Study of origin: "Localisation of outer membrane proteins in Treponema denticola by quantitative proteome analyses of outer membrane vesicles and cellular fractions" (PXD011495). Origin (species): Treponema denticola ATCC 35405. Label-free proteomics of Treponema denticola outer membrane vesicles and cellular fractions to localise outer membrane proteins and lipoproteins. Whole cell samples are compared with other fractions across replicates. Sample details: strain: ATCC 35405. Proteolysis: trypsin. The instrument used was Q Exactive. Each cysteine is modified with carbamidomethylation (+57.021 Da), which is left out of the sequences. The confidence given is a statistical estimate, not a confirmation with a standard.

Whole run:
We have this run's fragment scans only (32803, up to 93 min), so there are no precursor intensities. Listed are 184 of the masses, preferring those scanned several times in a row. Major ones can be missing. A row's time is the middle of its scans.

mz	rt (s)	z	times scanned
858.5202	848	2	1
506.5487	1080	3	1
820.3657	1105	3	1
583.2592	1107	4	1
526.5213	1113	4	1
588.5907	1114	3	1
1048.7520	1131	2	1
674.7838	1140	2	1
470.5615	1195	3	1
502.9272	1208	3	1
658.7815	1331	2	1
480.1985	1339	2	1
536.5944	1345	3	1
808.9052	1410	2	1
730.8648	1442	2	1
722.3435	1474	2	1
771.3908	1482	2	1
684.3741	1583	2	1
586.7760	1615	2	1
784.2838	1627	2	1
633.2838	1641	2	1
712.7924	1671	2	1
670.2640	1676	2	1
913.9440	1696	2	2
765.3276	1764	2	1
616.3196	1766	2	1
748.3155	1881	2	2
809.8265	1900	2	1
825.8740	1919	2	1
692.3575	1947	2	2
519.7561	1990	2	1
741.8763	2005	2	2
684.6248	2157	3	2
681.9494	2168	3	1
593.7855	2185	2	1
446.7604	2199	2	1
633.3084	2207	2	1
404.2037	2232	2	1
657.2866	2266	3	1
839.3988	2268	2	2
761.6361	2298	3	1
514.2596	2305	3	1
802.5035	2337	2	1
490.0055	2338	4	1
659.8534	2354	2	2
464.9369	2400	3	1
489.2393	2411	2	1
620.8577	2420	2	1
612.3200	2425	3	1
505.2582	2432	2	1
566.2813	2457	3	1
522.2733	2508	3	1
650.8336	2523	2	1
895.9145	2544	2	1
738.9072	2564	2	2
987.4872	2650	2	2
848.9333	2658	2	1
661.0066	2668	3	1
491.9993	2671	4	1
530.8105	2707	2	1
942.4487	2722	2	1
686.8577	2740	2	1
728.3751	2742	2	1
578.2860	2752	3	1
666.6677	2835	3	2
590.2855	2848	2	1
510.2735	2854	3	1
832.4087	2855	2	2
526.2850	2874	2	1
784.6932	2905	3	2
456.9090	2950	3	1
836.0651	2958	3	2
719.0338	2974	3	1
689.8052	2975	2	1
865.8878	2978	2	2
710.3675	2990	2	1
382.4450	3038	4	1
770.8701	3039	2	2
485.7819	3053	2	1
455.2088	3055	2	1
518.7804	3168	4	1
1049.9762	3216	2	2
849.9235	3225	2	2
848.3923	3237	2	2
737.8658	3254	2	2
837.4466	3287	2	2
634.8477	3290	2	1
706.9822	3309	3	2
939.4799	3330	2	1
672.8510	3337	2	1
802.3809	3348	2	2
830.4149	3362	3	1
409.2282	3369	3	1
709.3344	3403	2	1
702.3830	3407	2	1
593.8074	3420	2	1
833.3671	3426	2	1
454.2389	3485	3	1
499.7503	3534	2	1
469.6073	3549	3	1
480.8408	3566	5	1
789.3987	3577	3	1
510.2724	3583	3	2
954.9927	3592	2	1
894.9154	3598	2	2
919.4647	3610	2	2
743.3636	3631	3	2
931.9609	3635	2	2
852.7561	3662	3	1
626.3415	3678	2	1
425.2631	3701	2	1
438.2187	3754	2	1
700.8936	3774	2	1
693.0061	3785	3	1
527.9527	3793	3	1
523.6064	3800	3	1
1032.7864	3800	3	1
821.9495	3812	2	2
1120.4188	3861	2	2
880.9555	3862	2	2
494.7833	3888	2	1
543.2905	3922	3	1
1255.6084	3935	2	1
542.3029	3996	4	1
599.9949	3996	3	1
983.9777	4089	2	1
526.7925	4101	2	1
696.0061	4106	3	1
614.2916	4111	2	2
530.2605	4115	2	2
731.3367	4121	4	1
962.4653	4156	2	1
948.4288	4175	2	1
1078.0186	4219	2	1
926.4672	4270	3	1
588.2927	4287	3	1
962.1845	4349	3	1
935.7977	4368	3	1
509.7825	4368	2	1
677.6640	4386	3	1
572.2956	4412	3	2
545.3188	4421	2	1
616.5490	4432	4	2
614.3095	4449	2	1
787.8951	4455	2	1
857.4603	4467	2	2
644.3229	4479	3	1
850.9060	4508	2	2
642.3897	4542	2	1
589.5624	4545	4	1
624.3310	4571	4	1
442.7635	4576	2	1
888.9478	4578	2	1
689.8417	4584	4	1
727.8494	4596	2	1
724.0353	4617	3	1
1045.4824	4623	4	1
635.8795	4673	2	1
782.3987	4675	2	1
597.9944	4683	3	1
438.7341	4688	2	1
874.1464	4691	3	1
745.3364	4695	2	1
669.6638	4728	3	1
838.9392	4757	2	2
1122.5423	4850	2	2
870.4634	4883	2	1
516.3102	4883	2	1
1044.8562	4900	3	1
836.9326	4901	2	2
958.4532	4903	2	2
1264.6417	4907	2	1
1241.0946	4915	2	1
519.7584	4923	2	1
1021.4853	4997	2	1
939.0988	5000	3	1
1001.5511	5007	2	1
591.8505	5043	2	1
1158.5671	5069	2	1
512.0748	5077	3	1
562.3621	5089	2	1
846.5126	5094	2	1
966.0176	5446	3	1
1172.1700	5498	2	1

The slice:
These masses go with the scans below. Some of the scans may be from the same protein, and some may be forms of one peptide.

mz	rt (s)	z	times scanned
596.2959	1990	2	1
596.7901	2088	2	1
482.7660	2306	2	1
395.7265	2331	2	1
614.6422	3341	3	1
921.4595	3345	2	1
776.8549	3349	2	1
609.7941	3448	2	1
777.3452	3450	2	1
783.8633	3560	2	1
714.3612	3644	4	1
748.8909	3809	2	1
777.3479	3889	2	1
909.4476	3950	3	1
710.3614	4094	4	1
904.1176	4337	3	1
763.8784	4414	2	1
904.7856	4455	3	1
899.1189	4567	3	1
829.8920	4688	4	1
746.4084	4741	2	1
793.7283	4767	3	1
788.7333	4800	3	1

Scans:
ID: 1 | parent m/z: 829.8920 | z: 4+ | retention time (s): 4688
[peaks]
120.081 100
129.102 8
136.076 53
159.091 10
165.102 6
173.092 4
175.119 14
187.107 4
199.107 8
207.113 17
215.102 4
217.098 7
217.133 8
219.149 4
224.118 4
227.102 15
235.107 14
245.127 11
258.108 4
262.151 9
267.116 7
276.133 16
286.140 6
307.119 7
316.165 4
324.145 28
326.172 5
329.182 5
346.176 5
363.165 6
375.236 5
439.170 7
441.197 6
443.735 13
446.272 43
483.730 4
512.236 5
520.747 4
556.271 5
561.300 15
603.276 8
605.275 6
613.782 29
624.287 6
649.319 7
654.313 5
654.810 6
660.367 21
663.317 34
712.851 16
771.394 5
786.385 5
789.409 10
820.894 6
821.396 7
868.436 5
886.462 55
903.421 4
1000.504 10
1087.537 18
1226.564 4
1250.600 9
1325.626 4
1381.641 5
Matches:
  WHDGKPFTAADVVFSFQ[Deamidated]MYSNPEVDALSR selected as M+1 - 0.65
  WHDGKPFTAADVVFSFQMYSNPEVDALSR selected as M+2 - 0.25
From: Oligopeptide/dipeptide ABC transporter, peptide-binding protein (TDE_1273, Q73N82)
Ions assigned for the first candidate: 120.081 is imm F | 136.076 is imm Y | 159.091 is imm W | 173.092 is int. TA | 175.119 is y1 | 187.107 is int. DV-CO | 199.107 is int. PE-CO | 207.113 is int. FS-CO | 215.102 is int. DV | 217.098 is int. FS-H2O | 227.102 is int. PE | 235.107 is int. FS | 245.127 is y2-NH3 | 258.108 is int. AAD | 262.151 is y2 | 286.140 is int. ADV | 324.145 is b2 | 326.172 is int. PEV | 346.176 is int. PFT | 375.236 is y3 | 439.170 is b3 | 441.197 is int. PEVD | 443.735 is y8 2+ | 446.272 is y4 | 512.236 is b9-NH3 2+ | 520.747 is b9 2+ | 556.271 is b10 2+ | 561.300 is y5 | 603.276 is int. PFTAAD | 605.275 is b11-NH3 2+ | 613.782 is b11 2+ | 624.287 is b5 | 654.313 is b12-H2O 2+ | 654.810 is b12-NH3 2+ | 660.367 is y6 | 663.317 is b12 2+ | 712.851 is b13 2+ | 771.394 is y7-H2O | 786.385 is b14 2+ | 789.409 is y7 | 820.894 is b15-H2O 2+ | 821.396 is b15-H2O 2+ isotope | 886.462 is y8 | 1000.504 is y9 | 1087.537 is y10 | 1226.564 is b11 | 1250.600 is y11 | 1325.626 is b12 | 1381.641 is y12

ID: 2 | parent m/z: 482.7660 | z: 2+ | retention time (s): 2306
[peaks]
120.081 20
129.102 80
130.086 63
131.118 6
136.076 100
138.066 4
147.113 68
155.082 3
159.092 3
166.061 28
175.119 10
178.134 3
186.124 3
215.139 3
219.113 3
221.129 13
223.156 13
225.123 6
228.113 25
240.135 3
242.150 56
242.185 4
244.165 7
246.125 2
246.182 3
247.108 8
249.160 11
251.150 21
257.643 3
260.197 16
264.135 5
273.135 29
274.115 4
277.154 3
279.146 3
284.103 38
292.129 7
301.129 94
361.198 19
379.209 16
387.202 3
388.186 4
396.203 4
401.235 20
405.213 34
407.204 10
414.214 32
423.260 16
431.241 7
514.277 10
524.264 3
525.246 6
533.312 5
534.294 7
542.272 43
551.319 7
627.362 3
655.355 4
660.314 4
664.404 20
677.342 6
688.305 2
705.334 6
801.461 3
Matches:
  YHLQYIK - 0.99
From: Oligopeptide/dipeptide ABC transporter, peptide-binding protein (TDE_1273, Q73N82)
Ions assigned: 129.102 is y1-H2O | 130.086 is y1-NH3 | 136.076 is imm Y | 147.113 is y1 | 223.156 is int. HL-CO | 242.150 is int. LQ | 242.185 is y2-H2O | 249.160 is int. YI-CO | 251.150 is int. HL | 260.197 is y2 | 264.135 is int. QY-CO | 273.135 is a2 | 277.154 is int. YI | 292.129 is int. QY | 301.129 is b2 | 379.209 is int. HLQ | 396.203 is b3-H2O | 401.235 is y6 2+ | 405.213 is int. LQY | 414.214 is b3 | 423.260 is y3 | 514.277 is a4 | 524.264 is b4-H2O | 525.246 is b4-NH3 | 533.312 is y4-H2O | 534.294 is y4-NH3 | 542.272 is b4 | 551.319 is y4 | 664.404 is y5 | 677.342 is a5 | 688.305 is b5-NH3 | 705.334 is b5 | 801.461 is y6

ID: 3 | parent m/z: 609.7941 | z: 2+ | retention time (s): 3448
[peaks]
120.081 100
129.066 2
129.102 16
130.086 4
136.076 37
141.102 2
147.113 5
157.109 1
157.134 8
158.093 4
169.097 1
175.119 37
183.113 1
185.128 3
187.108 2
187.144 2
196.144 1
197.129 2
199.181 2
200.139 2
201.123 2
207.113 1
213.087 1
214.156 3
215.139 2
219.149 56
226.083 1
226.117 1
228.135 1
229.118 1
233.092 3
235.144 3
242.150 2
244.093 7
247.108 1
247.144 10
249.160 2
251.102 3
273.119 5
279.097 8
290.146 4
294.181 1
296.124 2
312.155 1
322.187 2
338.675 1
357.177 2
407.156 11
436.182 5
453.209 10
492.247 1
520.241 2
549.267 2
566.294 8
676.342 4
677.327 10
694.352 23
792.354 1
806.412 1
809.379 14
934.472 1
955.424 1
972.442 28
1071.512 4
Matches:
  FVYDQIYDR - 0.99
From: Oligopeptide/dipeptide ABC transporter, peptide-binding protein (TDE_1273, Q73N82)
Ions assigned: 120.081 is imm F | 136.076 is imm Y | 157.109 is y1-H2O | 158.093 is y1-NH3 | 175.119 is y1 | 214.156 is int. QI-CO | 219.149 is a2 | 242.150 is int. QI | 244.093 is int. DQ | 247.144 is b2 | 251.102 is int. YD-CO | 273.119 is y2-NH3 | 279.097 is int. YD | 290.146 is y2 | 338.675 is y5-H2O 2+ | 357.177 is int. DQI | 407.156 is int. YDQ | 436.182 is y3-NH3 | 453.209 is y3 | 520.241 is int. YDQI | 549.267 is y4-NH3 | 566.294 is y4 | 676.342 is y5-H2O | 677.327 is y5-NH3 | 694.352 is y5 | 792.354 is y6-NH3 | 809.379 is y6 | 955.424 is y7-NH3 | 972.442 is y7 | 1071.512 is y8

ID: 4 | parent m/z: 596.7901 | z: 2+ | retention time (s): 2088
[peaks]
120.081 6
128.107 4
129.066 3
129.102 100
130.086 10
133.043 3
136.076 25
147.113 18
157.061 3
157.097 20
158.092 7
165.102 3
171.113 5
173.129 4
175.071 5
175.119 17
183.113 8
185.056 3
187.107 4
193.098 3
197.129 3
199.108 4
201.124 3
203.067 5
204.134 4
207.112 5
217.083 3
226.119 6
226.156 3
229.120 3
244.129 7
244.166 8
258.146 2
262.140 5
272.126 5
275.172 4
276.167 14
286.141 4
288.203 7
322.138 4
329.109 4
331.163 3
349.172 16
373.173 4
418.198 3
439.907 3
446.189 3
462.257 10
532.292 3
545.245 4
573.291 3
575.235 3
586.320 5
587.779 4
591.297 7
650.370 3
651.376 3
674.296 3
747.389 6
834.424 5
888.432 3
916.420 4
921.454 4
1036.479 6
Matches:
  GVDSSGVQ[Deamidated]ISDK - 0.99
From: Oligopeptide/dipeptide ABC transporter, peptide-binding protein (TDE_1273, Q73N82)
Ions assigned: 129.102 is a2 | 130.086 is y1-NH3 | 147.113 is y1 | 157.061 is int. SS-H2O | 157.097 is b2 | 173.129 is int. IS-CO | 175.071 is int. SS | 183.113 is int. IS-H2O | 185.056 is int. DS-H2O | 201.124 is int. IS | 203.067 is int. DS | 229.120 is int. VQ[Deamidated] | 244.129 is a3 | 262.140 is y2 | 272.126 is b3 | 286.141 is int. GVQ[Deamidated] | 331.163 is y3-H2O | 349.172 is y3 | 373.173 is int. SGVQ[Deamidated] | 446.189 is b5 | 462.257 is y4 | 573.291 is y5-H2O | 587.779 is precursor-H2O 2+ | 591.297 is y5 | 747.389 is y7 | 834.424 is y8 | 921.454 is y9 | 1036.479 is y10

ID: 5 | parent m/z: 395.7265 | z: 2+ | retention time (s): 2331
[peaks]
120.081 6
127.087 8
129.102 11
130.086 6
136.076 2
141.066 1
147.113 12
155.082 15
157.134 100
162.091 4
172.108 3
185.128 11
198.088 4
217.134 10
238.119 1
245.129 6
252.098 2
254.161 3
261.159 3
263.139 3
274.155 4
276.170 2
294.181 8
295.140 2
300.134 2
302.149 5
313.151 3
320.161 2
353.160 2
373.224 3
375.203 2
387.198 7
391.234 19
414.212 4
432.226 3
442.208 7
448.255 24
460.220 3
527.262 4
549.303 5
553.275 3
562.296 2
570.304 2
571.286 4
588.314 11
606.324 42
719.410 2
Matches:
  AIGTGPFK - 0.99
From: Oligopeptide/dipeptide ABC transporter, peptide-binding protein (TDE_1273, Q73N82)
Ions assigned: 120.081 is imm F | 127.087 is int. GP-CO | 129.102 is y1-H2O | 130.086 is y1-NH3 | 147.113 is y1 | 155.082 is int. GP | 157.134 is a2 | 185.128 is b2 | 217.134 is int. PF-CO | 245.129 is int. PF | 276.170 is y2-H2O | 294.181 is y2 | 302.149 is int. GPF | 313.151 is int. GTGP | 373.224 is y3-H2O | 391.234 is y3 | 448.255 is y4 | 549.303 is y5 | 588.314 is y6-H2O | 606.324 is y6 | 719.410 is y7

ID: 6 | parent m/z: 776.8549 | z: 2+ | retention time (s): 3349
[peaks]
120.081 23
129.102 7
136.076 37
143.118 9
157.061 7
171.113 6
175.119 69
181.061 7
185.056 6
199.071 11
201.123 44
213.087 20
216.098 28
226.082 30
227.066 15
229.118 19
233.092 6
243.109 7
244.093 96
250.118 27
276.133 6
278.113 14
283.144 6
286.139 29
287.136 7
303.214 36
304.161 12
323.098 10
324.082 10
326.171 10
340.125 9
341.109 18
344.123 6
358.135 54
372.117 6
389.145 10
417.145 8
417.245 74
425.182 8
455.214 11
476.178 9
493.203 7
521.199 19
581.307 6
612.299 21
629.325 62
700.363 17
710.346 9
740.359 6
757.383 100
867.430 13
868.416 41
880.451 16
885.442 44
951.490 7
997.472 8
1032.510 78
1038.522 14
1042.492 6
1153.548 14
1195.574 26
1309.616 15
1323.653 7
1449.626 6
Matches:
  NENYFQGAPDIER - 0.99
From: Oligopeptide/dipeptide ABC transporter, peptide-binding protein (TDE_1273, Q73N82)
Ions assigned: 120.081 is imm F | 136.076 is imm Y | 175.119 is y1 | 213.087 is int. PD | 216.098 is a2 | 226.082 is b2-H2O | 227.066 is b2-NH3 | 244.093 is b2 | 250.118 is int. NY-CO | 276.133 is int. FQ | 278.113 is int. NY | 287.136 is y2-NH3 | 304.161 is y2 | 326.171 is int. PDI | 340.125 is b3-H2O | 341.109 is b3-NH3 | 358.135 is b3 | 417.245 is y3 | 425.182 is int. NYF | 455.214 is int. PDIE | 493.203 is a4 | 521.199 is b4 | 612.299 is y5-NH3 | 629.325 is y5 | 700.363 is y6 | 740.359 is y7-NH3 | 757.383 is y7 | 867.430 is y8-H2O | 868.416 is y8-NH3 | 885.442 is y8 | 1032.510 is y9 | 1195.574 is y10 | 1309.616 is y11
Likely co-fragmented peptide: DIGLDSAGIEYDKR, 2+, precursor 776.39. Ions: 229.118 is b2 | 286.139 is b3 | 303.214 is y2 | 581.307 is y4 | 710.346 is y5 | 880.451 is y7 | 951.490 is y8 | 1038.522 is y9 | 1153.548 is y10 | 1323.653 is y12

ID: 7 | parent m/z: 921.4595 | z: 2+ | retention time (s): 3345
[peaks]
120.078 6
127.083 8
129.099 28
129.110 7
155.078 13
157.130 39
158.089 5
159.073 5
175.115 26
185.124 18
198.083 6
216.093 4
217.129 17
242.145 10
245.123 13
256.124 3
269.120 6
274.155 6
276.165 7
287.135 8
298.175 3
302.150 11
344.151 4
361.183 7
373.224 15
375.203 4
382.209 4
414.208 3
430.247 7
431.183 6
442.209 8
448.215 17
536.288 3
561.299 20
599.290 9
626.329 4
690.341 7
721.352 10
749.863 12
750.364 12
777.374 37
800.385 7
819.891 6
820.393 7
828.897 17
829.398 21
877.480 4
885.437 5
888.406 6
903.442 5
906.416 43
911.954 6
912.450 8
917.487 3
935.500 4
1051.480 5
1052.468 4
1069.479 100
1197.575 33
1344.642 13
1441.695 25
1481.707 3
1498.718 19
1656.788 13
Matches:
  AIGTGPFKYESEISGER selected as M+1 - 0.99
From: Oligopeptide/dipeptide ABC transporter, peptide-binding protein (TDE_1273, Q73N82)
Ions assigned: 287.135 is y2-NH3 | 302.150 is int. GPF | 361.183 is y3 | 373.224 is int. PFK | 382.209 is b5-H2O | 430.247 is int. GPFK | 448.215 is y4 | 536.288 is int. PFKY | 561.299 is y5 | 599.290 is y10 2+ | 626.329 is b7-H2O | 690.341 is y6 | 721.352 is y12 2+ | 749.863 is y13 2+ | 750.364 is y13 2+ isotope | 777.374 is y7 | 800.385 is y14 2+ | 819.891 is y15-H2O 2+ | 820.393 is y15-H2O 2+ isotope | 828.897 is y15 2+ | 829.398 is y15 2+ isotope | 885.437 is y16 2+ | 888.406 is y8-H2O | 906.416 is y8 | 911.954 is precursor-H2O 2+ | 912.450 is precursor-NH3 2+ | 917.487 is b9-H2O | 935.500 is b9 | 1069.479 is y9 | 1197.575 is y10 | 1344.642 is y11 | 1441.695 is y12 | 1498.718 is y13 | 1656.788 is y15

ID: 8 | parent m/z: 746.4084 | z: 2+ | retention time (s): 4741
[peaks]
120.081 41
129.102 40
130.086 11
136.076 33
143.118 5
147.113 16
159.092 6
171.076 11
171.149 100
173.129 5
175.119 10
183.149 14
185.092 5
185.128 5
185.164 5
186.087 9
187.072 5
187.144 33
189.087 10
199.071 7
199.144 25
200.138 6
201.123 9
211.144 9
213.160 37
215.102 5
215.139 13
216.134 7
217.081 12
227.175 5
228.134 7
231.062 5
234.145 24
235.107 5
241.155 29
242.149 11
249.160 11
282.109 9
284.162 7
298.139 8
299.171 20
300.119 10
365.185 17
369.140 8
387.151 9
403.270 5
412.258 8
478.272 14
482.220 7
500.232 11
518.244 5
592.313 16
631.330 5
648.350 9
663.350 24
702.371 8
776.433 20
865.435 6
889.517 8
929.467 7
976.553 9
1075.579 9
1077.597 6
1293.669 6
Matches:
  VVDTTSLLANLMSK - 0.99
From: Oligopeptide/dipeptide ABC transporter, peptide-binding protein (TDE_1273, Q73N82)
Ions assigned: 129.102 is y1-H2O | 130.086 is y1-NH3 | 147.113 is y1 | 171.149 is a2 | 199.144 is b2 | 216.134 is y2-H2O | 234.145 is y2 | 299.171 is int. LAN | 365.185 is y3 | 412.258 is int. LLAN | 478.272 is y4 | 592.313 is y5 | 663.350 is y6 | 776.433 is y7 | 889.517 is y8 | 976.553 is y9 | 1077.597 is y10 | 1293.669 is y12

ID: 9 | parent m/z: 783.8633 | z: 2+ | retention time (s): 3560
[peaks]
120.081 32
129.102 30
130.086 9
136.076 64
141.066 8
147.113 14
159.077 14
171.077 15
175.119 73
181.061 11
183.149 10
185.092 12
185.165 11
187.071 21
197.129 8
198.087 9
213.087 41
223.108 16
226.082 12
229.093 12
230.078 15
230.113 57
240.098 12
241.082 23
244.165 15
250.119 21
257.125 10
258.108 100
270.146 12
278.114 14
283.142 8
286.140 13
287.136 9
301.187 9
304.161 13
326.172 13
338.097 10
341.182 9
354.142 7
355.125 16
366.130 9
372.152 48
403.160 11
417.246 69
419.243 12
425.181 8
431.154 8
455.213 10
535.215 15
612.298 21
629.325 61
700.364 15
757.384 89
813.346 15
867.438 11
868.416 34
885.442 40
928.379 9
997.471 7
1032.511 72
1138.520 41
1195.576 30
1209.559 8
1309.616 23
Against scan 6, this peptide measures about 14.02 Da heavier. The peaks in common include that scan's y3, y5, y6, y7, y8, y9, y10 and y11. Shifted by that mass: that scan's b2 to 258.108, b3 to 372.152, b4 to 535.215.
Matches:
  NE[Methyl]NYFQGAPDIER - 0.90
From: Oligopeptide/dipeptide ABC transporter, peptide-binding protein (TDE_1273, Q73N82)
Ions assigned: 120.081 is imm F | 136.076 is imm Y | 175.119 is y1 | 185.092 is int. PD-CO | 213.087 is int. PD | 230.113 is a2 | 240.098 is b2-H2O | 241.082 is b2-NH3 | 250.119 is int. NY-CO | 257.125 is int. QGA | 258.108 is b2 | 278.114 is int. NY | 287.136 is y2-NH3 | 304.161 is y2 | 326.172 is int. PDI | 354.142 is b3-H2O | 355.125 is b3-NH3 | 372.152 is b3 | 417.246 is y3 | 425.181 is int. NYF | 455.213 is int. PDIE | 535.215 is b4 | 612.298 is y5-NH3 | 629.325 is y5 | 700.364 is y6 | 757.384 is y7 | 867.438 is y8-H2O | 868.416 is y8-NH3 | 885.442 is y8 | 1032.511 is y9 | 1195.576 is y10 | 1309.616 is y11

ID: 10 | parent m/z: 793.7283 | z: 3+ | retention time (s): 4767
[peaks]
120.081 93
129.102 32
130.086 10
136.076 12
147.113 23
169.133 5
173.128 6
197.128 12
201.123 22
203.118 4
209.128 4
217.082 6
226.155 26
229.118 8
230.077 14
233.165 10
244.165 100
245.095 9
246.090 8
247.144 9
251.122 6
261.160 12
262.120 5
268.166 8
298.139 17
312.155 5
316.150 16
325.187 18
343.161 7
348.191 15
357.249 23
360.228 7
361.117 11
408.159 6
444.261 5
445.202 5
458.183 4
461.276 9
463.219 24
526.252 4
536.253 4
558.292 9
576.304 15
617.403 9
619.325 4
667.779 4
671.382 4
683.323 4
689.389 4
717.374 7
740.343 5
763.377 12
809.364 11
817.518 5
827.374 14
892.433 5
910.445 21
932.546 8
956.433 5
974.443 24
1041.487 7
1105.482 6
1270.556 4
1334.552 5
Matches:
  KPM[Oxidation]YFGSFMNDLDTVFIIPK - 0.99
From: Oligopeptide/dipeptide ABC transporter, peptide-binding protein (TDE_1273, Q73N82)
Ions assigned: 120.081 is imm F | 129.102 is y1-H2O | 130.086 is y1-NH3 | 136.076 is imm Y | 147.113 is y1 | 173.128 is int. TV-CO | 201.123 is int. TV | 209.128 is b2-NH3 | 217.082 is int. DT | 226.155 is b2 | 229.118 is int. DL | 230.077 is int. ND | 233.165 is int. FI-CO | 244.165 is y2 | 245.095 is int. PM[Oxidation] | 246.090 is int. MN | 247.144 is int. VF | 261.160 is int. FI | 298.139 is int. DTV-H2O | 316.150 is int. DTV | 343.161 is int. NDL | 348.191 is int. TVF | 357.249 is y3 | 360.228 is int. VFI | 361.117 is int. MND | 408.159 is int. PM[Oxidation]Y | 461.276 is int. TVFI | 463.219 is int. DTVF | 536.253 is b4 | 617.403 is y5 | 619.325 is b5-CH4SO | 667.779 is b11 2+ | 683.323 is b5 | 740.343 is b6 | 763.377 is b7-CH4SO | 809.364 is b7-H2O | 817.518 is y7 | 827.374 is b7 | 910.445 is b8-CH4SO | 932.546 is y8 | 956.433 is b8-H2O | 974.443 is b8 | 1041.487 is b9-CH4SO | 1105.482 is b9 | 1270.556 is b11-CH4SO | 1334.552 is b11

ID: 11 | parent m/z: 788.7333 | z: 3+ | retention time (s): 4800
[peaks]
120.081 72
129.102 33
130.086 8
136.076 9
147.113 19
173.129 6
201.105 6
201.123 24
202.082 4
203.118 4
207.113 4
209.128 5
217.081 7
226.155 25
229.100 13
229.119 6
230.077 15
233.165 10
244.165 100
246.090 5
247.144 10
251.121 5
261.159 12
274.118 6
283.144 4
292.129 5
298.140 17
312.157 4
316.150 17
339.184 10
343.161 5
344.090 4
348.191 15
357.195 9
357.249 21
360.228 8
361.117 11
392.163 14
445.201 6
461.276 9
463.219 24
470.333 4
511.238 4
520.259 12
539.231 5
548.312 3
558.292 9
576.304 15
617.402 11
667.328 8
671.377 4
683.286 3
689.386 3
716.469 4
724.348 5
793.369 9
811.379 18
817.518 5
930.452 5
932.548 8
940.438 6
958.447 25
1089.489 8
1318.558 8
Matches:
  KPMYFGSFMNDLDTVFIIPK selected as M+1 - 0.99
From: Oligopeptide/dipeptide ABC transporter, peptide-binding protein (TDE_1273, Q73N82)
Ions assigned: 120.081 is imm F | 129.102 is y1-H2O | 130.086 is y1-NH3 | 136.076 is imm Y | 147.113 is y1 | 173.129 is int. TV-CO | 201.105 is int. PM-CO | 201.123 is int. TV | 202.082 is int. ND-CO | 209.128 is b2-NH3 | 217.081 is int. DT | 226.155 is b2 | 229.100 is int. PM | 229.119 is int. DL | 230.077 is int. ND | 233.165 is int. FI-CO | 244.165 is y2 | 246.090 is int. MN | 247.144 is int. VF | 261.159 is int. FI | 274.118 is int. FGS-H2O | 292.129 is int. FGS | 298.140 is int. DTV-H2O | 316.150 is int. DTV | 339.184 is b3-H2O | 343.161 is int. NDL | 348.191 is int. TVF | 357.195 is b3 | 357.249 is y3 | 360.228 is int. VFI | 361.117 is int. MND | 392.163 is int. PMY | 461.276 is int. TVFI | 463.219 is int. DTVF | 470.333 is y4 | 520.259 is b4 | 539.231 is int. PMYF | 617.402 is y5 | 667.328 is b5 | 683.286 is int. PMYFGS | 716.469 is y6 | 724.348 is b6 | 793.369 is b7-H2O | 811.379 is b7 | 817.518 is y7 | 930.452 is a8 | 932.548 is y8 | 940.438 is b8-H2O | 958.447 is b8 | 1089.489 is b9 | 1318.558 is b11

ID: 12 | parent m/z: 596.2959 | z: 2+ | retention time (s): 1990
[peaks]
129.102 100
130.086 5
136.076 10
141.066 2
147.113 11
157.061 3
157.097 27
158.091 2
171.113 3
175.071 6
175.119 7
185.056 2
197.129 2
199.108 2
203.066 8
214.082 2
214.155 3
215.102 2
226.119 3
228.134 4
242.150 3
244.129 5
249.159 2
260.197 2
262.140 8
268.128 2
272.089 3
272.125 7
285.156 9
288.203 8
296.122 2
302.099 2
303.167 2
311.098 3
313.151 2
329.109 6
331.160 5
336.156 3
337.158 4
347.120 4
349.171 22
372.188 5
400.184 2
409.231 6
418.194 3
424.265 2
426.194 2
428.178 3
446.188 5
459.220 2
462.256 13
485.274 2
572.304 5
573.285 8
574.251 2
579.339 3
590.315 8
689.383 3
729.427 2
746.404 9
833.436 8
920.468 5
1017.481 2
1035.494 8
Compared with scan 4, the neutral mass is about 0.99 Da lighter. Recurring here: scan 4's b2, b3, b5, y1, y2, y3 and y4. Moved by the same mass: that scan's y5 to 590.315, y7 to 746.404, y8 to 833.436, y9 to 920.468, y10 to 1035.494.
Matches:
  GVDSSGVQISDK - 0.99
From: Oligopeptide/dipeptide ABC transporter, peptide-binding protein (TDE_1273, Q73N82)
Ions assigned: 129.102 is a2 | 130.086 is y1-NH3 | 147.113 is y1 | 157.061 is int. SS-H2O | 157.097 is b2 | 175.071 is int. SS | 185.056 is int. DS-H2O | 203.066 is int. DS | 214.155 is int. QI-CO | 215.102 is int. VD | 228.134 is int. VQ | 242.150 is int. QI | 244.129 is a3 | 262.140 is y2 | 272.125 is b3 | 285.156 is int. GVQ | 331.160 is y3-H2O | 347.120 is int. DSSG | 349.171 is y3 | 372.188 is int. SGVQ | 418.194 is a5 | 428.178 is b5-H2O | 446.188 is b5 | 462.256 is y4 | 572.304 is y5-H2O | 573.285 is y5-NH3 | 590.315 is y5 | 689.383 is y6 | 746.404 is y7 | 833.436 is y8 | 920.468 is y9 | 1017.481 is y10-H2O | 1035.494 is y10

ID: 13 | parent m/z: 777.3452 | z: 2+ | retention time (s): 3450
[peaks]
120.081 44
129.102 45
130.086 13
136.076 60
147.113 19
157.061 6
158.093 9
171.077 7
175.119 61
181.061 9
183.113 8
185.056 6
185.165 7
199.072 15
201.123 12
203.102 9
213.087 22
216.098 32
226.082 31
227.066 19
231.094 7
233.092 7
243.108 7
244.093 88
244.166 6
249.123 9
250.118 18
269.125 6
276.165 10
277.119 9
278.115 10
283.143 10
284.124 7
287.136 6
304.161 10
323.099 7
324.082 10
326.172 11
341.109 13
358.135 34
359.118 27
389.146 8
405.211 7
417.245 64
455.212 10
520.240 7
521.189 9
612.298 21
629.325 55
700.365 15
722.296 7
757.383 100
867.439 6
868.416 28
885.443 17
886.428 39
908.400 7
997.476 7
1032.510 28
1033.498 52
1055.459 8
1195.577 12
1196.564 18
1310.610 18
Relative to scan 6, this peptide measures about 0.98 Da heavier. Shared peaks include scan 6's b2, b3, y1, y2, y3, y5, y6 and y7. Shifted by that mass: scan 6's y8 to 886.428, y9 to 1033.498, y10 to 1196.564, y11 to 1310.610.
Matches:
  NENYFQ[Deamidated]GAPDIER - 0.65
  NEN[Deamidated]YFQGAPDIER - 0.30
From: Oligopeptide/dipeptide ABC transporter, peptide-binding protein (TDE_1273, Q73N82)
Ions assigned for the first candidate: 120.081 is imm F | 136.076 is imm Y | 158.093 is y1-NH3 | 175.119 is y1 | 213.087 is int. PD | 216.098 is a2 | 226.082 is b2-H2O | 227.066 is b2-NH3 | 244.093 is b2 | 249.123 is int. FQ[Deamidated]-CO | 250.118 is int. NY-CO | 277.119 is int. FQ[Deamidated] | 278.115 is int. NY | 284.124 is int. APD | 287.136 is y2-NH3 | 304.161 is y2 | 326.172 is int. PDI | 341.109 is b3-NH3 | 358.135 is b3 | 417.245 is y3 | 455.212 is int. PDIE | 612.298 is y5-NH3 | 629.325 is y5 | 700.365 is y6 | 757.383 is y7 | 868.416 is y8-H2O | 886.428 is y8 | 1033.498 is y9 | 1196.564 is y10 | 1310.610 is y11

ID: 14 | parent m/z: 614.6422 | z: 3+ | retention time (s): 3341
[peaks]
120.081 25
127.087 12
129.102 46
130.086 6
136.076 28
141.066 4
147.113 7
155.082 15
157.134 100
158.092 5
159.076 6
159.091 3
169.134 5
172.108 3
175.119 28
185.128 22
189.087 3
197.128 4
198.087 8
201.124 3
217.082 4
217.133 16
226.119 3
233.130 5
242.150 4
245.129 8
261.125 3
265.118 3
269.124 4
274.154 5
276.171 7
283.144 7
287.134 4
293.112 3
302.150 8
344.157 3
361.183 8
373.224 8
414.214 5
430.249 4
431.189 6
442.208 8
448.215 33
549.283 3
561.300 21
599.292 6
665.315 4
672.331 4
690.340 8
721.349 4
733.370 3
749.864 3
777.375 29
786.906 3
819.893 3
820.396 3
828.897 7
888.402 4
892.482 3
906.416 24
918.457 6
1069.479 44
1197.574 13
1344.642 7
Matches:
  AIGTGPFKYESEISGER selected as M+1 - 0.99
From: Oligopeptide/dipeptide ABC transporter, peptide-binding protein (TDE_1273, Q73N82)
Ions assigned: 120.081 is imm F | 127.087 is int. GP-CO | 136.076 is imm Y | 141.066 is int. GT-H2O | 155.082 is int. GP | 157.134 is a2 | 158.092 is y1-NH3 | 159.076 is int. GT | 175.119 is y1 | 185.128 is b2 | 189.087 is int. ES-CO | 201.124 is int. IS | 217.082 is int. ES | 217.133 is int. PF-CO | 242.150 is b3 | 245.129 is int. PF | 265.118 is int. YE-CO | 276.171 is int. FK | 287.134 is y2-NH3 | 293.112 is int. YE | 302.150 is int. GPF | 344.157 is y3-NH3 | 361.183 is y3 | 373.224 is int. PFK | 431.189 is y4-NH3 | 448.215 is y4 | 561.300 is y5 | 599.292 is y10 2+ | 672.331 is y6-H2O | 690.340 is y6 | 721.349 is y12 2+ | 749.864 is y13 2+ | 777.375 is y7 | 819.893 is y15-H2O 2+ | 820.396 is y15-H2O 2+ isotope | 828.897 is y15 2+ | 888.402 is y8-H2O | 906.416 is y8 | 1069.479 is y9 | 1197.574 is y10 | 1344.642 is y11

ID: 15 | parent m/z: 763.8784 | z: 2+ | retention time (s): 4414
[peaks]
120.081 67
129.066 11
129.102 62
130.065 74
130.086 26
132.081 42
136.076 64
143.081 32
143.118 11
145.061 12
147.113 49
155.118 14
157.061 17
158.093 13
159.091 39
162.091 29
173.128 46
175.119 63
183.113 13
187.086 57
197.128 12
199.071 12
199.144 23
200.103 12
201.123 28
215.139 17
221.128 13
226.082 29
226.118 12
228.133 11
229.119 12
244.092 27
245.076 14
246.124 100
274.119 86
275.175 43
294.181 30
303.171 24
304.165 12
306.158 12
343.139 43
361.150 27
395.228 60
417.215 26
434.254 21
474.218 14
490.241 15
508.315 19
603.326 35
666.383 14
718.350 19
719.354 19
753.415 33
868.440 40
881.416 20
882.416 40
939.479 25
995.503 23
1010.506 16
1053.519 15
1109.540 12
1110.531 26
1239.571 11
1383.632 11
Matches:
  SWSLNADSSAITFK - 0.99
From: Oligopeptide/dipeptide ABC transporter, peptide-binding protein (TDE_1273, Q73N82)
Ions assigned: 120.081 is imm F | 129.102 is y1-H2O | 130.086 is y1-NH3 | 147.113 is y1 | 159.091 is imm W | 246.124 is a2 | 274.119 is b2 | 294.181 is y2 | 343.139 is b3-H2O | 361.150 is b3 | 395.228 is y3 | 508.315 is y4 | 666.383 is y6 | 753.415 is y7 | 868.440 is y8 | 939.479 is y9 | 1053.519 is y10

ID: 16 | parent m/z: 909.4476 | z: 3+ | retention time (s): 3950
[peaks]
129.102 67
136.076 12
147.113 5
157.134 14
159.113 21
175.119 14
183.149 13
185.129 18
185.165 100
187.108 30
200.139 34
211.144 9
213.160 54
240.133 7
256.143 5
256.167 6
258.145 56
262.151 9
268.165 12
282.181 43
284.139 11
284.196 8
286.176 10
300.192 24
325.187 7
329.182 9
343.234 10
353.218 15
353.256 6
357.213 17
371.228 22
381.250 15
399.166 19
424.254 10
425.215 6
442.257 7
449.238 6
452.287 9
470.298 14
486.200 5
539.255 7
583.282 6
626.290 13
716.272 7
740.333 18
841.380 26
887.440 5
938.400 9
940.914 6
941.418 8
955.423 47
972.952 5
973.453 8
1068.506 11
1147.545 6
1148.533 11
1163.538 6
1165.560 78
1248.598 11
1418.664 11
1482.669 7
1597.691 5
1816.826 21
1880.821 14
Matches:
  IVSVAIAKPWDSM[Oxidation]M[Oxidation]PLNTNSNYSR - 0.98
From: Oligopeptide/dipeptide ABC transporter, peptide-binding protein (TDE_1273, Q73N82)
Ions assigned: 136.076 is imm Y | 157.134 is int. AI-CO | 159.113 is int. VS-CO | 175.119 is y1 | 183.149 is int. PL-CO | 185.129 is int. AI | 185.165 is a2 | 187.108 is int. VS | 200.139 is int. AK | 211.144 is int. PL | 213.160 is b2 | 240.133 is int. SVA-H2O | 256.143 is int. PW-CO | 256.167 is int. AIA | 258.145 is int. SVA | 262.151 is y2 | 268.165 is int. VSV-H2O | 282.181 is b3-H2O | 284.139 is int. PW | 284.196 is int. VAI | 286.176 is int. VSV | 300.192 is b3 | 325.187 is int. PLN | 329.182 is int. LNT | 357.213 is int. VSVA | 371.228 is int. SVAI | 381.250 is b4-H2O | 399.166 is int. PWD | 425.215 is y3 | 452.287 is b5-H2O | 470.298 is b5 | 486.200 is int. PWDS | 539.255 is y4 | 583.282 is y10 2+ | 626.290 is y5 | 740.333 is y6 | 841.380 is y7 | 938.400 is y8-NH3 | 955.423 is y8 | 1068.506 is y9 | 1147.545 is y10-H2O | 1148.533 is y10-NH3 | 1165.560 is y10 | 1248.598 is y11-CH4SO | 1482.669 is y13-CH4SO | 1597.691 is y14-CH4SO | 1880.821 is y16-CH4SO

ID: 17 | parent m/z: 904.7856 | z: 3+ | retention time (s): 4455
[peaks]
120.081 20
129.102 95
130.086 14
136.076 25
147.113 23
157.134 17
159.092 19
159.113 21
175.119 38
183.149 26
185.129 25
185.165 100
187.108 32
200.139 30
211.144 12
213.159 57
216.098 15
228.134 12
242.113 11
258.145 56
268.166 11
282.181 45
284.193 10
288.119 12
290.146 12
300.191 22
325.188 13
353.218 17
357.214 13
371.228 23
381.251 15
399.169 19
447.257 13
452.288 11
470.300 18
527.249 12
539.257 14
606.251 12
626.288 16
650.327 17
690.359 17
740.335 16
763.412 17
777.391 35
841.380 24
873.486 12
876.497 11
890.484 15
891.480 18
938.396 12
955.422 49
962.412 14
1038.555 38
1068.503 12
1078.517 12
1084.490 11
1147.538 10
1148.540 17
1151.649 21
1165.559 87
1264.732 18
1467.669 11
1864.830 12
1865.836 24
Matches:
  IVSVAIAKPWDSM[Oxidation]MPLNTNSNYSR selected as M+2 - 0.45
  IVSVAIAKPWDSMM[Oxidation]PLNTNSNYSR selected as M+2 - 0.40
  IVSVAIAKPW[Oxidation]DSMMPLNTNSNYSR selected as M+2 - 0.05
From: Oligopeptide/dipeptide ABC transporter, peptide-binding protein (TDE_1273, Q73N82)
Ions assigned for the first candidate: 136.076 is imm Y | 157.134 is int. AI-CO | 159.092 is imm W | 159.113 is int. VS-CO | 175.119 is y1 | 183.149 is int. PL-CO | 185.129 is int. AI | 185.165 is a2 | 187.108 is int. VS | 200.139 is int. AK | 211.144 is int. PL | 213.159 is b2 | 216.098 is int. NT | 228.134 is int. LN | 258.145 is int. SVA | 282.181 is b3-H2O | 300.191 is b3 | 325.188 is int. PLN | 357.214 is int. VSVA | 371.228 is int. SVAI | 381.251 is b4-H2O | 399.169 is int. PWD | 452.288 is b5-H2O | 470.300 is b5 | 539.257 is y4 | 626.288 is y5 | 740.335 is y6 | 841.380 is y7 | 938.396 is y8-NH3 | 955.422 is y8 | 1068.503 is y9 | 1148.540 is y10-NH3 | 1165.559 is y10 | 1864.830 is y16-CH4SO | 1865.836 is y16-CH4SO isotope

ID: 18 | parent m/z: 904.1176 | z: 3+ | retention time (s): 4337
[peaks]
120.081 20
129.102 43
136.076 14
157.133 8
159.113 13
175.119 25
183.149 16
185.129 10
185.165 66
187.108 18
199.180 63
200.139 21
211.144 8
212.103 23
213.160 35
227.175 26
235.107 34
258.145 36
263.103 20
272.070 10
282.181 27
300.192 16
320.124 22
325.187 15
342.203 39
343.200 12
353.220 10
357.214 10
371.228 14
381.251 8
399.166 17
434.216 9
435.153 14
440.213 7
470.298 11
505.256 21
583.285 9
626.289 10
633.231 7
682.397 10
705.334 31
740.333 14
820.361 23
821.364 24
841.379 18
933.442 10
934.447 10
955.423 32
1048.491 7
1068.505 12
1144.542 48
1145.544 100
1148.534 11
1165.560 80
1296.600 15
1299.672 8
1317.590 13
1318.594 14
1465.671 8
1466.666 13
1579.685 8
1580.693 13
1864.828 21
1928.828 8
Against scan 16, the neutral mass is about 15.99 Da lighter. Shared peaks include scan 16's y1, y5, y6, y7, y8, y9, y10 and y10 2+.
Matches:
  IVSVAIAKPWDSM[Oxidation]MPLNTNSNYSR - 0.95
From: Oligopeptide/dipeptide ABC transporter, peptide-binding protein (TDE_1273, Q73N82)
Ions assigned: 136.076 is imm Y | 175.119 is y1 | 185.165 is a2 | 213.160 is b2 | 258.145 is int. SVA | 282.181 is b3-H2O | 300.192 is b3 | 325.187 is int. PLN | 357.214 is int. VSVA | 371.228 is int. SVAI | 381.251 is b4-H2O | 399.166 is int. PWD | 470.298 is b5 | 583.285 is y10 2+ | 626.289 is y5 | 633.231 is int. PWDSM[Oxidation] | 740.333 is y6 | 841.379 is y7 | 955.423 is y8 | 1068.505 is y9 | 1148.534 is y10-NH3 | 1165.560 is y10 | 1296.600 is y11 | 1466.666 is y13-CH4SO | 1864.828 is y16-CH4SO | 1928.828 is y16
Likely co-fragmented peptide: IIDFGDPNIDAEACVR, 2+, precursor 902.93. Ions: 227.175 is b2 | 342.203 is b3 | 434.216 is y3 | 505.256 is y4 | 705.334 is y6 | 820.361 is y7 | 933.442 is y8 | 1144.542 is y10

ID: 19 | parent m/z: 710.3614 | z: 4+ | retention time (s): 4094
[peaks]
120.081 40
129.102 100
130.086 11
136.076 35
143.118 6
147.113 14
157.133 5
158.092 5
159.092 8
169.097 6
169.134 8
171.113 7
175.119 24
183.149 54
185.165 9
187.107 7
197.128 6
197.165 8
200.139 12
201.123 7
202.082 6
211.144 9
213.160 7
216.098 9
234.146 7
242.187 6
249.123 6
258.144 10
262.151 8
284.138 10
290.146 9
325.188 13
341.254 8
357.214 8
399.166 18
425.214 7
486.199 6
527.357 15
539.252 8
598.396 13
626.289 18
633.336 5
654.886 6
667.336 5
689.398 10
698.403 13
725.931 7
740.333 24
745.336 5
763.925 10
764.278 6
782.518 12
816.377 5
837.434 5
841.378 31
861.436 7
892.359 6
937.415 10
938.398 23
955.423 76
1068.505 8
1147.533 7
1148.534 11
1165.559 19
Against scan 16, the neutral mass is about 112.10 Da heavier. Recurring here: that scan's y3, y4, y5, y6, y7, y8, y9 and y10.
Matches:
  KIVSVAIAKPWDSMM[Oxidation]PLNTNSNYSR - 0.90
  KIVSVAIAKPWDSM[Oxidation]MPLNTNSNYSR - 0.10
From: Oligopeptide/dipeptide ABC transporter, peptide-binding protein (TDE_1273, Q73N82)
Ions assigned for the first candidate: 136.076 is imm Y | 143.118 is int. VA-CO | 158.092 is y1-NH3 | 159.092 is imm W | 169.097 is int. VS-H2O | 171.113 is int. VA | 175.119 is y1 | 183.149 is int. PL-CO | 185.165 is int. IV-CO | 187.107 is int. VS | 200.139 is int. AK | 202.082 is int. NS | 211.144 is int. PL | 213.160 is int. IV | 216.098 is int. NT | 242.187 is b2 | 258.144 is int. SVA | 262.151 is y2 | 284.138 is int. PW | 325.188 is int. PLN | 341.254 is b3 | 357.214 is int. VSVA | 399.166 is int. PWD | 425.214 is y3 | 486.199 is int. PWDS | 527.357 is b5 | 539.252 is y4 | 598.396 is b6 | 626.289 is y5 | 654.886 is b12 2+ | 689.398 is b13-H2O 2+ | 698.403 is b13 2+ | 740.333 is y6 | 763.925 is b14 2+ | 764.278 is int. PWDSMM[Oxidation] | 782.518 is b8 | 837.434 is b15 2+ | 841.378 is y7 | 937.415 is y8-H2O | 938.398 is y8-NH3 | 955.423 is y8 | 1068.505 is y9 | 1148.534 is y10-NH3 | 1165.559 is y10

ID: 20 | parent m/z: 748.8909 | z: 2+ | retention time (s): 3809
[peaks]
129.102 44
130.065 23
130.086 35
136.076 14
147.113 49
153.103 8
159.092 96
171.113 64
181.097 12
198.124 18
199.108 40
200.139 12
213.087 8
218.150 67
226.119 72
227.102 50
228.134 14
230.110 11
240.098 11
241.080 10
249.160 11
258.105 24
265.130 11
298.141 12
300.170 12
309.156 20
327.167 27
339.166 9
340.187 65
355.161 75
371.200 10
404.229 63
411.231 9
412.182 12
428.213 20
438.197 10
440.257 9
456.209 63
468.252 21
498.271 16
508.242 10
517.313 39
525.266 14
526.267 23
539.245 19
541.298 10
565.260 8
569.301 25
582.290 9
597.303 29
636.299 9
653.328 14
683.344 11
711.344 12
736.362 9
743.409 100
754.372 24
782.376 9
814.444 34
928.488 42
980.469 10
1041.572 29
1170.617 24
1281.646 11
Matches:
  TPQEINAPELWAK - 0.99
From: Oligopeptide/dipeptide ABC transporter, peptide-binding protein (TDE_1273, Q73N82)
Ions assigned: 129.102 is y1-H2O | 130.086 is y1-NH3 | 147.113 is y1 | 159.092 is imm W | 171.113 is a2 | 181.097 is b2-H2O | 198.124 is int. PQ-CO | 199.108 is b2 | 200.139 is y2-H2O | 218.150 is y2 | 226.119 is int. PQ | 227.102 is int. PE | 228.134 is int. IN | 298.141 is int. APE | 300.170 is int. LW | 309.156 is b3-H2O | 327.167 is b3 | 340.187 is int. PEL | 355.161 is int. PQE | 404.229 is y3 | 412.182 is int. NAPE | 428.213 is a4 | 438.197 is b4-H2O | 456.209 is b4 | 517.313 is y4 | 526.267 is int. PELW | 582.290 is int. PQEIN | 597.303 is int. PELWA | 653.328 is int. PQEINA | 736.362 is b7-H2O | 743.409 is y6 | 754.372 is b7 | 814.444 is y7 | 928.488 is y8 | 980.469 is b9 | 1041.572 is y9 | 1170.617 is y10 | 1281.646 is y11-NH3

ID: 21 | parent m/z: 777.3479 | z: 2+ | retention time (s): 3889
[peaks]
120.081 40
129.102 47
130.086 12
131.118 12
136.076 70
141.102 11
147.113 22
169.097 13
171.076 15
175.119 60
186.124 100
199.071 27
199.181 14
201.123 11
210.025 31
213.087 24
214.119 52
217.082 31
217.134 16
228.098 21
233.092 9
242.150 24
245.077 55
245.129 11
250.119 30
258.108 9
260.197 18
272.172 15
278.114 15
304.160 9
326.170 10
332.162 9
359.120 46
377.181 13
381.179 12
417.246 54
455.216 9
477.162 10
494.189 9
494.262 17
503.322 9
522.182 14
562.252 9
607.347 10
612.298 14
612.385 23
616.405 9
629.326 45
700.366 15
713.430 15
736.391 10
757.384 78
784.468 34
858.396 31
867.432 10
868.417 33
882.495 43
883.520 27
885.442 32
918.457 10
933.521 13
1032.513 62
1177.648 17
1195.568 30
Relative to scan 6, this peptide measures about 0.99 Da heavier. Recurring here: that scan's y2, y3, y5, y6, y7, y8, y9 and y10. Moved by the same mass: scan 6's b2 to 245.077, b3 to 359.120, b4 to 522.182.
Matches:
  N[Deamidated]ENYFQGAPDIER - 0.98
From: Oligopeptide/dipeptide ABC transporter, peptide-binding protein (TDE_1273, Q73N82)
Ions assigned: 120.081 is imm F | 136.076 is imm Y | 141.102 is int. AP-CO | 169.097 is int. AP | 175.119 is y1 | 213.087 is int. PD | 217.082 is a2 | 245.077 is b2 | 250.119 is int. NY-CO | 278.114 is int. NY | 304.160 is y2 | 326.170 is int. PDI | 359.120 is b3 | 417.246 is y3 | 455.216 is int. PDIE | 494.189 is a4 | 522.182 is b4 | 612.298 is y5-NH3 | 629.326 is y5 | 700.366 is y6 | 757.384 is y7 | 867.432 is y8-H2O | 868.417 is y8-NH3 | 885.442 is y8 | 1032.513 is y9 | 1195.568 is y10

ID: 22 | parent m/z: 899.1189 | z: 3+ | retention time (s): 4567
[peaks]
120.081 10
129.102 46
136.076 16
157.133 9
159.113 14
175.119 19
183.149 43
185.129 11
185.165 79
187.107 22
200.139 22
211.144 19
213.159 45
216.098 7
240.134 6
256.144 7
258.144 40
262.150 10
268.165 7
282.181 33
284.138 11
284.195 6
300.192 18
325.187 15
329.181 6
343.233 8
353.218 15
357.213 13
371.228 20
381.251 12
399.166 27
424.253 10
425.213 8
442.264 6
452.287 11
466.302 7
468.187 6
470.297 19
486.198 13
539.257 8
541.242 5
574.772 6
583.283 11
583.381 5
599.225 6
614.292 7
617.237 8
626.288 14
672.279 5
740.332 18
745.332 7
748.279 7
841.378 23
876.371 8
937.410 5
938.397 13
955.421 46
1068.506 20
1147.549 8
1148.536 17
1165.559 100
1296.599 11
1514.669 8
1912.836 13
Matches:
  IVSVAIAKPWDSMMPLNTNSNYSR selected as M+1 - 0.99
From: Oligopeptide/dipeptide ABC transporter, peptide-binding protein (TDE_1273, Q73N82)
Ions assigned: 136.076 is imm Y | 157.133 is int. AI-CO | 159.113 is int. VS-CO | 175.119 is y1 | 183.149 is int. PL-CO | 185.129 is int. AI | 185.165 is a2 | 187.107 is int. VS | 200.139 is int. AK | 211.144 is int. PL | 213.159 is b2 | 216.098 is int. NT | 240.134 is int. SVA-H2O | 256.144 is int. PW-CO | 258.144 is int. SVA | 262.150 is y2 | 282.181 is b3-H2O | 284.138 is int. PW | 284.195 is int. VAI | 300.192 is b3 | 325.187 is int. PLN | 329.181 is int. LNT | 357.213 is int. VSVA | 371.228 is int. SVAI | 381.251 is b4-H2O | 399.166 is int. PWD | 425.213 is y3 | 452.287 is b5-H2O | 470.297 is b5 | 486.198 is int. PWDS | 539.257 is y4 | 574.772 is y10-NH3 2+ | 583.283 is y10 2+ | 583.381 is b6 | 617.237 is int. PWDSM | 626.288 is y5 | 740.332 is y6 | 748.279 is int. PWDSMM | 841.378 is y7 | 937.410 is y8-H2O | 938.397 is y8-NH3 | 955.421 is y8 | 1068.506 is y9 | 1147.549 is y10-H2O | 1148.536 is y20 2+ | 1165.559 is y10 | 1296.599 is y11 | 1514.669 is y13 | 1912.836 is y16

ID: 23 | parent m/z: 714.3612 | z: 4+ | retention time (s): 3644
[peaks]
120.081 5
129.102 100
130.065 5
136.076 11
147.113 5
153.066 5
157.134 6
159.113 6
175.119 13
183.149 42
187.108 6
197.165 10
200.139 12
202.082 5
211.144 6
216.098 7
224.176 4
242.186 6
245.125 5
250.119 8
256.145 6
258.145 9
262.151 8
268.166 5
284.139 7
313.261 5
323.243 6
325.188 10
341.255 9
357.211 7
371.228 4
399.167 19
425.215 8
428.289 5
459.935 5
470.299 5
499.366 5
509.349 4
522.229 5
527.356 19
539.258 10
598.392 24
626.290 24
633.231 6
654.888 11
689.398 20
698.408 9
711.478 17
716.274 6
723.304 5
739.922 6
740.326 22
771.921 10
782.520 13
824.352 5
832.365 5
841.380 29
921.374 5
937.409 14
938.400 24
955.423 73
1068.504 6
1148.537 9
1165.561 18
Against scan 19, this peptide measures about 16.00 Da heavier. The peaks in common include scan 19's y3, y4, y5, y6, y7, y8, y9 and y10. Moved by the same mass, divided by the ion's charge: scan 19's b14 2+ to 771.921.
Matches:
  KIVSVAIAKPWDSM[Oxidation]M[Oxidation]PLNTNSNYSR - 0.99
From: Oligopeptide/dipeptide ABC transporter, peptide-binding protein (TDE_1273, Q73N82)
Ions assigned: 136.076 is imm Y | 159.113 is int. VS-CO | 175.119 is y1 | 183.149 is int. PL-CO | 187.108 is int. VS | 200.139 is int. AK | 202.082 is int. NS | 211.144 is int. PL | 216.098 is int. NT | 224.176 is b2-H2O | 242.186 is b2 | 245.125 is y2-NH3 | 256.145 is int. PW-CO | 258.145 is int. SVA | 262.151 is y2 | 284.139 is int. PW | 313.261 is a3 | 323.243 is b3-H2O | 325.188 is int. PLN | 341.255 is b3 | 357.211 is int. VSVA | 371.228 is int. SVAI | 399.167 is int. PWD | 425.215 is y3 | 428.289 is b4 | 509.349 is b5-H2O | 522.229 is y4-NH3 | 527.356 is b5 | 539.258 is y4 | 598.392 is b6 | 626.290 is y5 | 633.231 is int. PWDSM[Oxidation] | 654.888 is b12 2+ | 689.398 is b13-H2O 2+ | 698.408 is b13 2+ | 711.478 is b7 | 723.304 is y6-NH3 | 740.326 is y6 | 771.921 is b14 2+ | 782.520 is b8 | 824.352 is y7-NH3 | 841.380 is y7 | 937.409 is y8-H2O | 938.400 is y8-NH3 | 955.423 is y8 | 1068.504 is y9 | 1148.537 is y10-NH3 | 1165.561 is y10

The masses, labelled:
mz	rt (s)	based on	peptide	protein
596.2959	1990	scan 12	GVDSSGVQISDK	Oligopeptide/dipeptide ABC transporter, peptide-binding protein (Q73N82)
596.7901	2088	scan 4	GVDSSGVQ[Deamidated]ISDK	Oligopeptide/dipeptide ABC transporter, peptide-binding protein (Q73N82)
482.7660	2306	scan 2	YHLQYIK	Oligopeptide/dipeptide ABC transporter, peptide-binding protein (Q73N82)
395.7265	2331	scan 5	AIGTGPFK	Oligopeptide/dipeptide ABC transporter, peptide-binding protein (Q73N82)
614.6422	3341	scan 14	AIGTGPFKYESEISGER selected as M+1	Oligopeptide/dipeptide ABC transporter, peptide-binding protein (Q73N82)
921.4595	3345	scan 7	AIGTGPFKYESEISGER selected as M+1	Oligopeptide/dipeptide ABC transporter, peptide-binding protein (Q73N82)
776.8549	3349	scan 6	NENYFQGAPDIER	Oligopeptide/dipeptide ABC transporter, peptide-binding protein (Q73N82)
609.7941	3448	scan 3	FVYDQIYDR	Oligopeptide/dipeptide ABC transporter, peptide-binding protein (Q73N82)
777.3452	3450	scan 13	NENYFQ[Deamidated]GAPDIER (site uncertain)	Oligopeptide/dipeptide ABC transporter, peptide-binding protein (Q73N82)
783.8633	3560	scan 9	NE[Methyl]NYFQGAPDIER	Oligopeptide/dipeptide ABC transporter, peptide-binding protein (Q73N82)
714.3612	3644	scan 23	KIVSVAIAKPWDSM[Oxidation]M[Oxidation]PLNTNSNYSR	Oligopeptide/dipeptide ABC transporter, peptide-binding protein (Q73N82)
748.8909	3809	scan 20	TPQEINAPELWAK	Oligopeptide/dipeptide ABC transporter, peptide-binding protein (Q73N82)
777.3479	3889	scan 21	N[Deamidated]ENYFQGAPDIER	Oligopeptide/dipeptide ABC transporter, peptide-binding protein (Q73N82)
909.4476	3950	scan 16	IVSVAIAKPWDSM[Oxidation]M[Oxidation]PLNTNSNYSR	Oligopeptide/dipeptide ABC transporter, peptide-binding protein (Q73N82)
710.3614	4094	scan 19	KIVSVAIAKPWDSMM[Oxidation]PLNTNSNYSR (site uncertain)	Oligopeptide/dipeptide ABC transporter, peptide-binding protein (Q73N82)
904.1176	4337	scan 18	IVSVAIAKPWDSM[Oxidation]MPLNTNSNYSR	Oligopeptide/dipeptide ABC transporter, peptide-binding protein (Q73N82)
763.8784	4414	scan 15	SWSLNADSSAITFK	Oligopeptide/dipeptide ABC transporter, peptide-binding protein (Q73N82)
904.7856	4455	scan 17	IVSVAIAKPWDSM[Oxidation]MPLNTNSNYSR selected as M+2 (site uncertain)	Oligopeptide/dipeptide ABC transporter, peptide-binding protein (Q73N82)
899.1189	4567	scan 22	IVSVAIAKPWDSMMPLNTNSNYSR selected as M+1	Oligopeptide/dipeptide ABC transporter, peptide-binding protein (Q73N82)
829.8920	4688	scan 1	WHDGKPFTAADVVFSFQ[Deamidated]MYSNPEVDALSR selected as M+1 (uncertain)	Oligopeptide/dipeptide ABC transporter, peptide-binding protein (Q73N82)
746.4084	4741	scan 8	VVDTTSLLANLMSK	Oligopeptide/dipeptide ABC transporter, peptide-binding protein (Q73N82)
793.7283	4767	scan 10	KPM[Oxidation]YFGSFMNDLDTVFIIPK	Oligopeptide/dipeptide ABC transporter, peptide-binding protein (Q73N82)
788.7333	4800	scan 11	KPMYFGSFMNDLDTVFIIPK selected as M+1	Oligopeptide/dipeptide ABC transporter, peptide-binding protein (Q73N82)

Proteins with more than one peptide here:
- Scans 1, 2, 3, 4, 5, 6, 7, 8, 9, 10, 11, 12, 13, 14, 15, 16, 17, 18, 19, 20, 21, 22 and 23: 13 peptides of Oligopeptide/dipeptide ABC transporter, peptide-binding protein (TDE_1273, Q73N82). These scans cover residues 38-71, 88-101, 108-155, 173-192, 199-228, 234-246 and 251-264 of its 531 residues.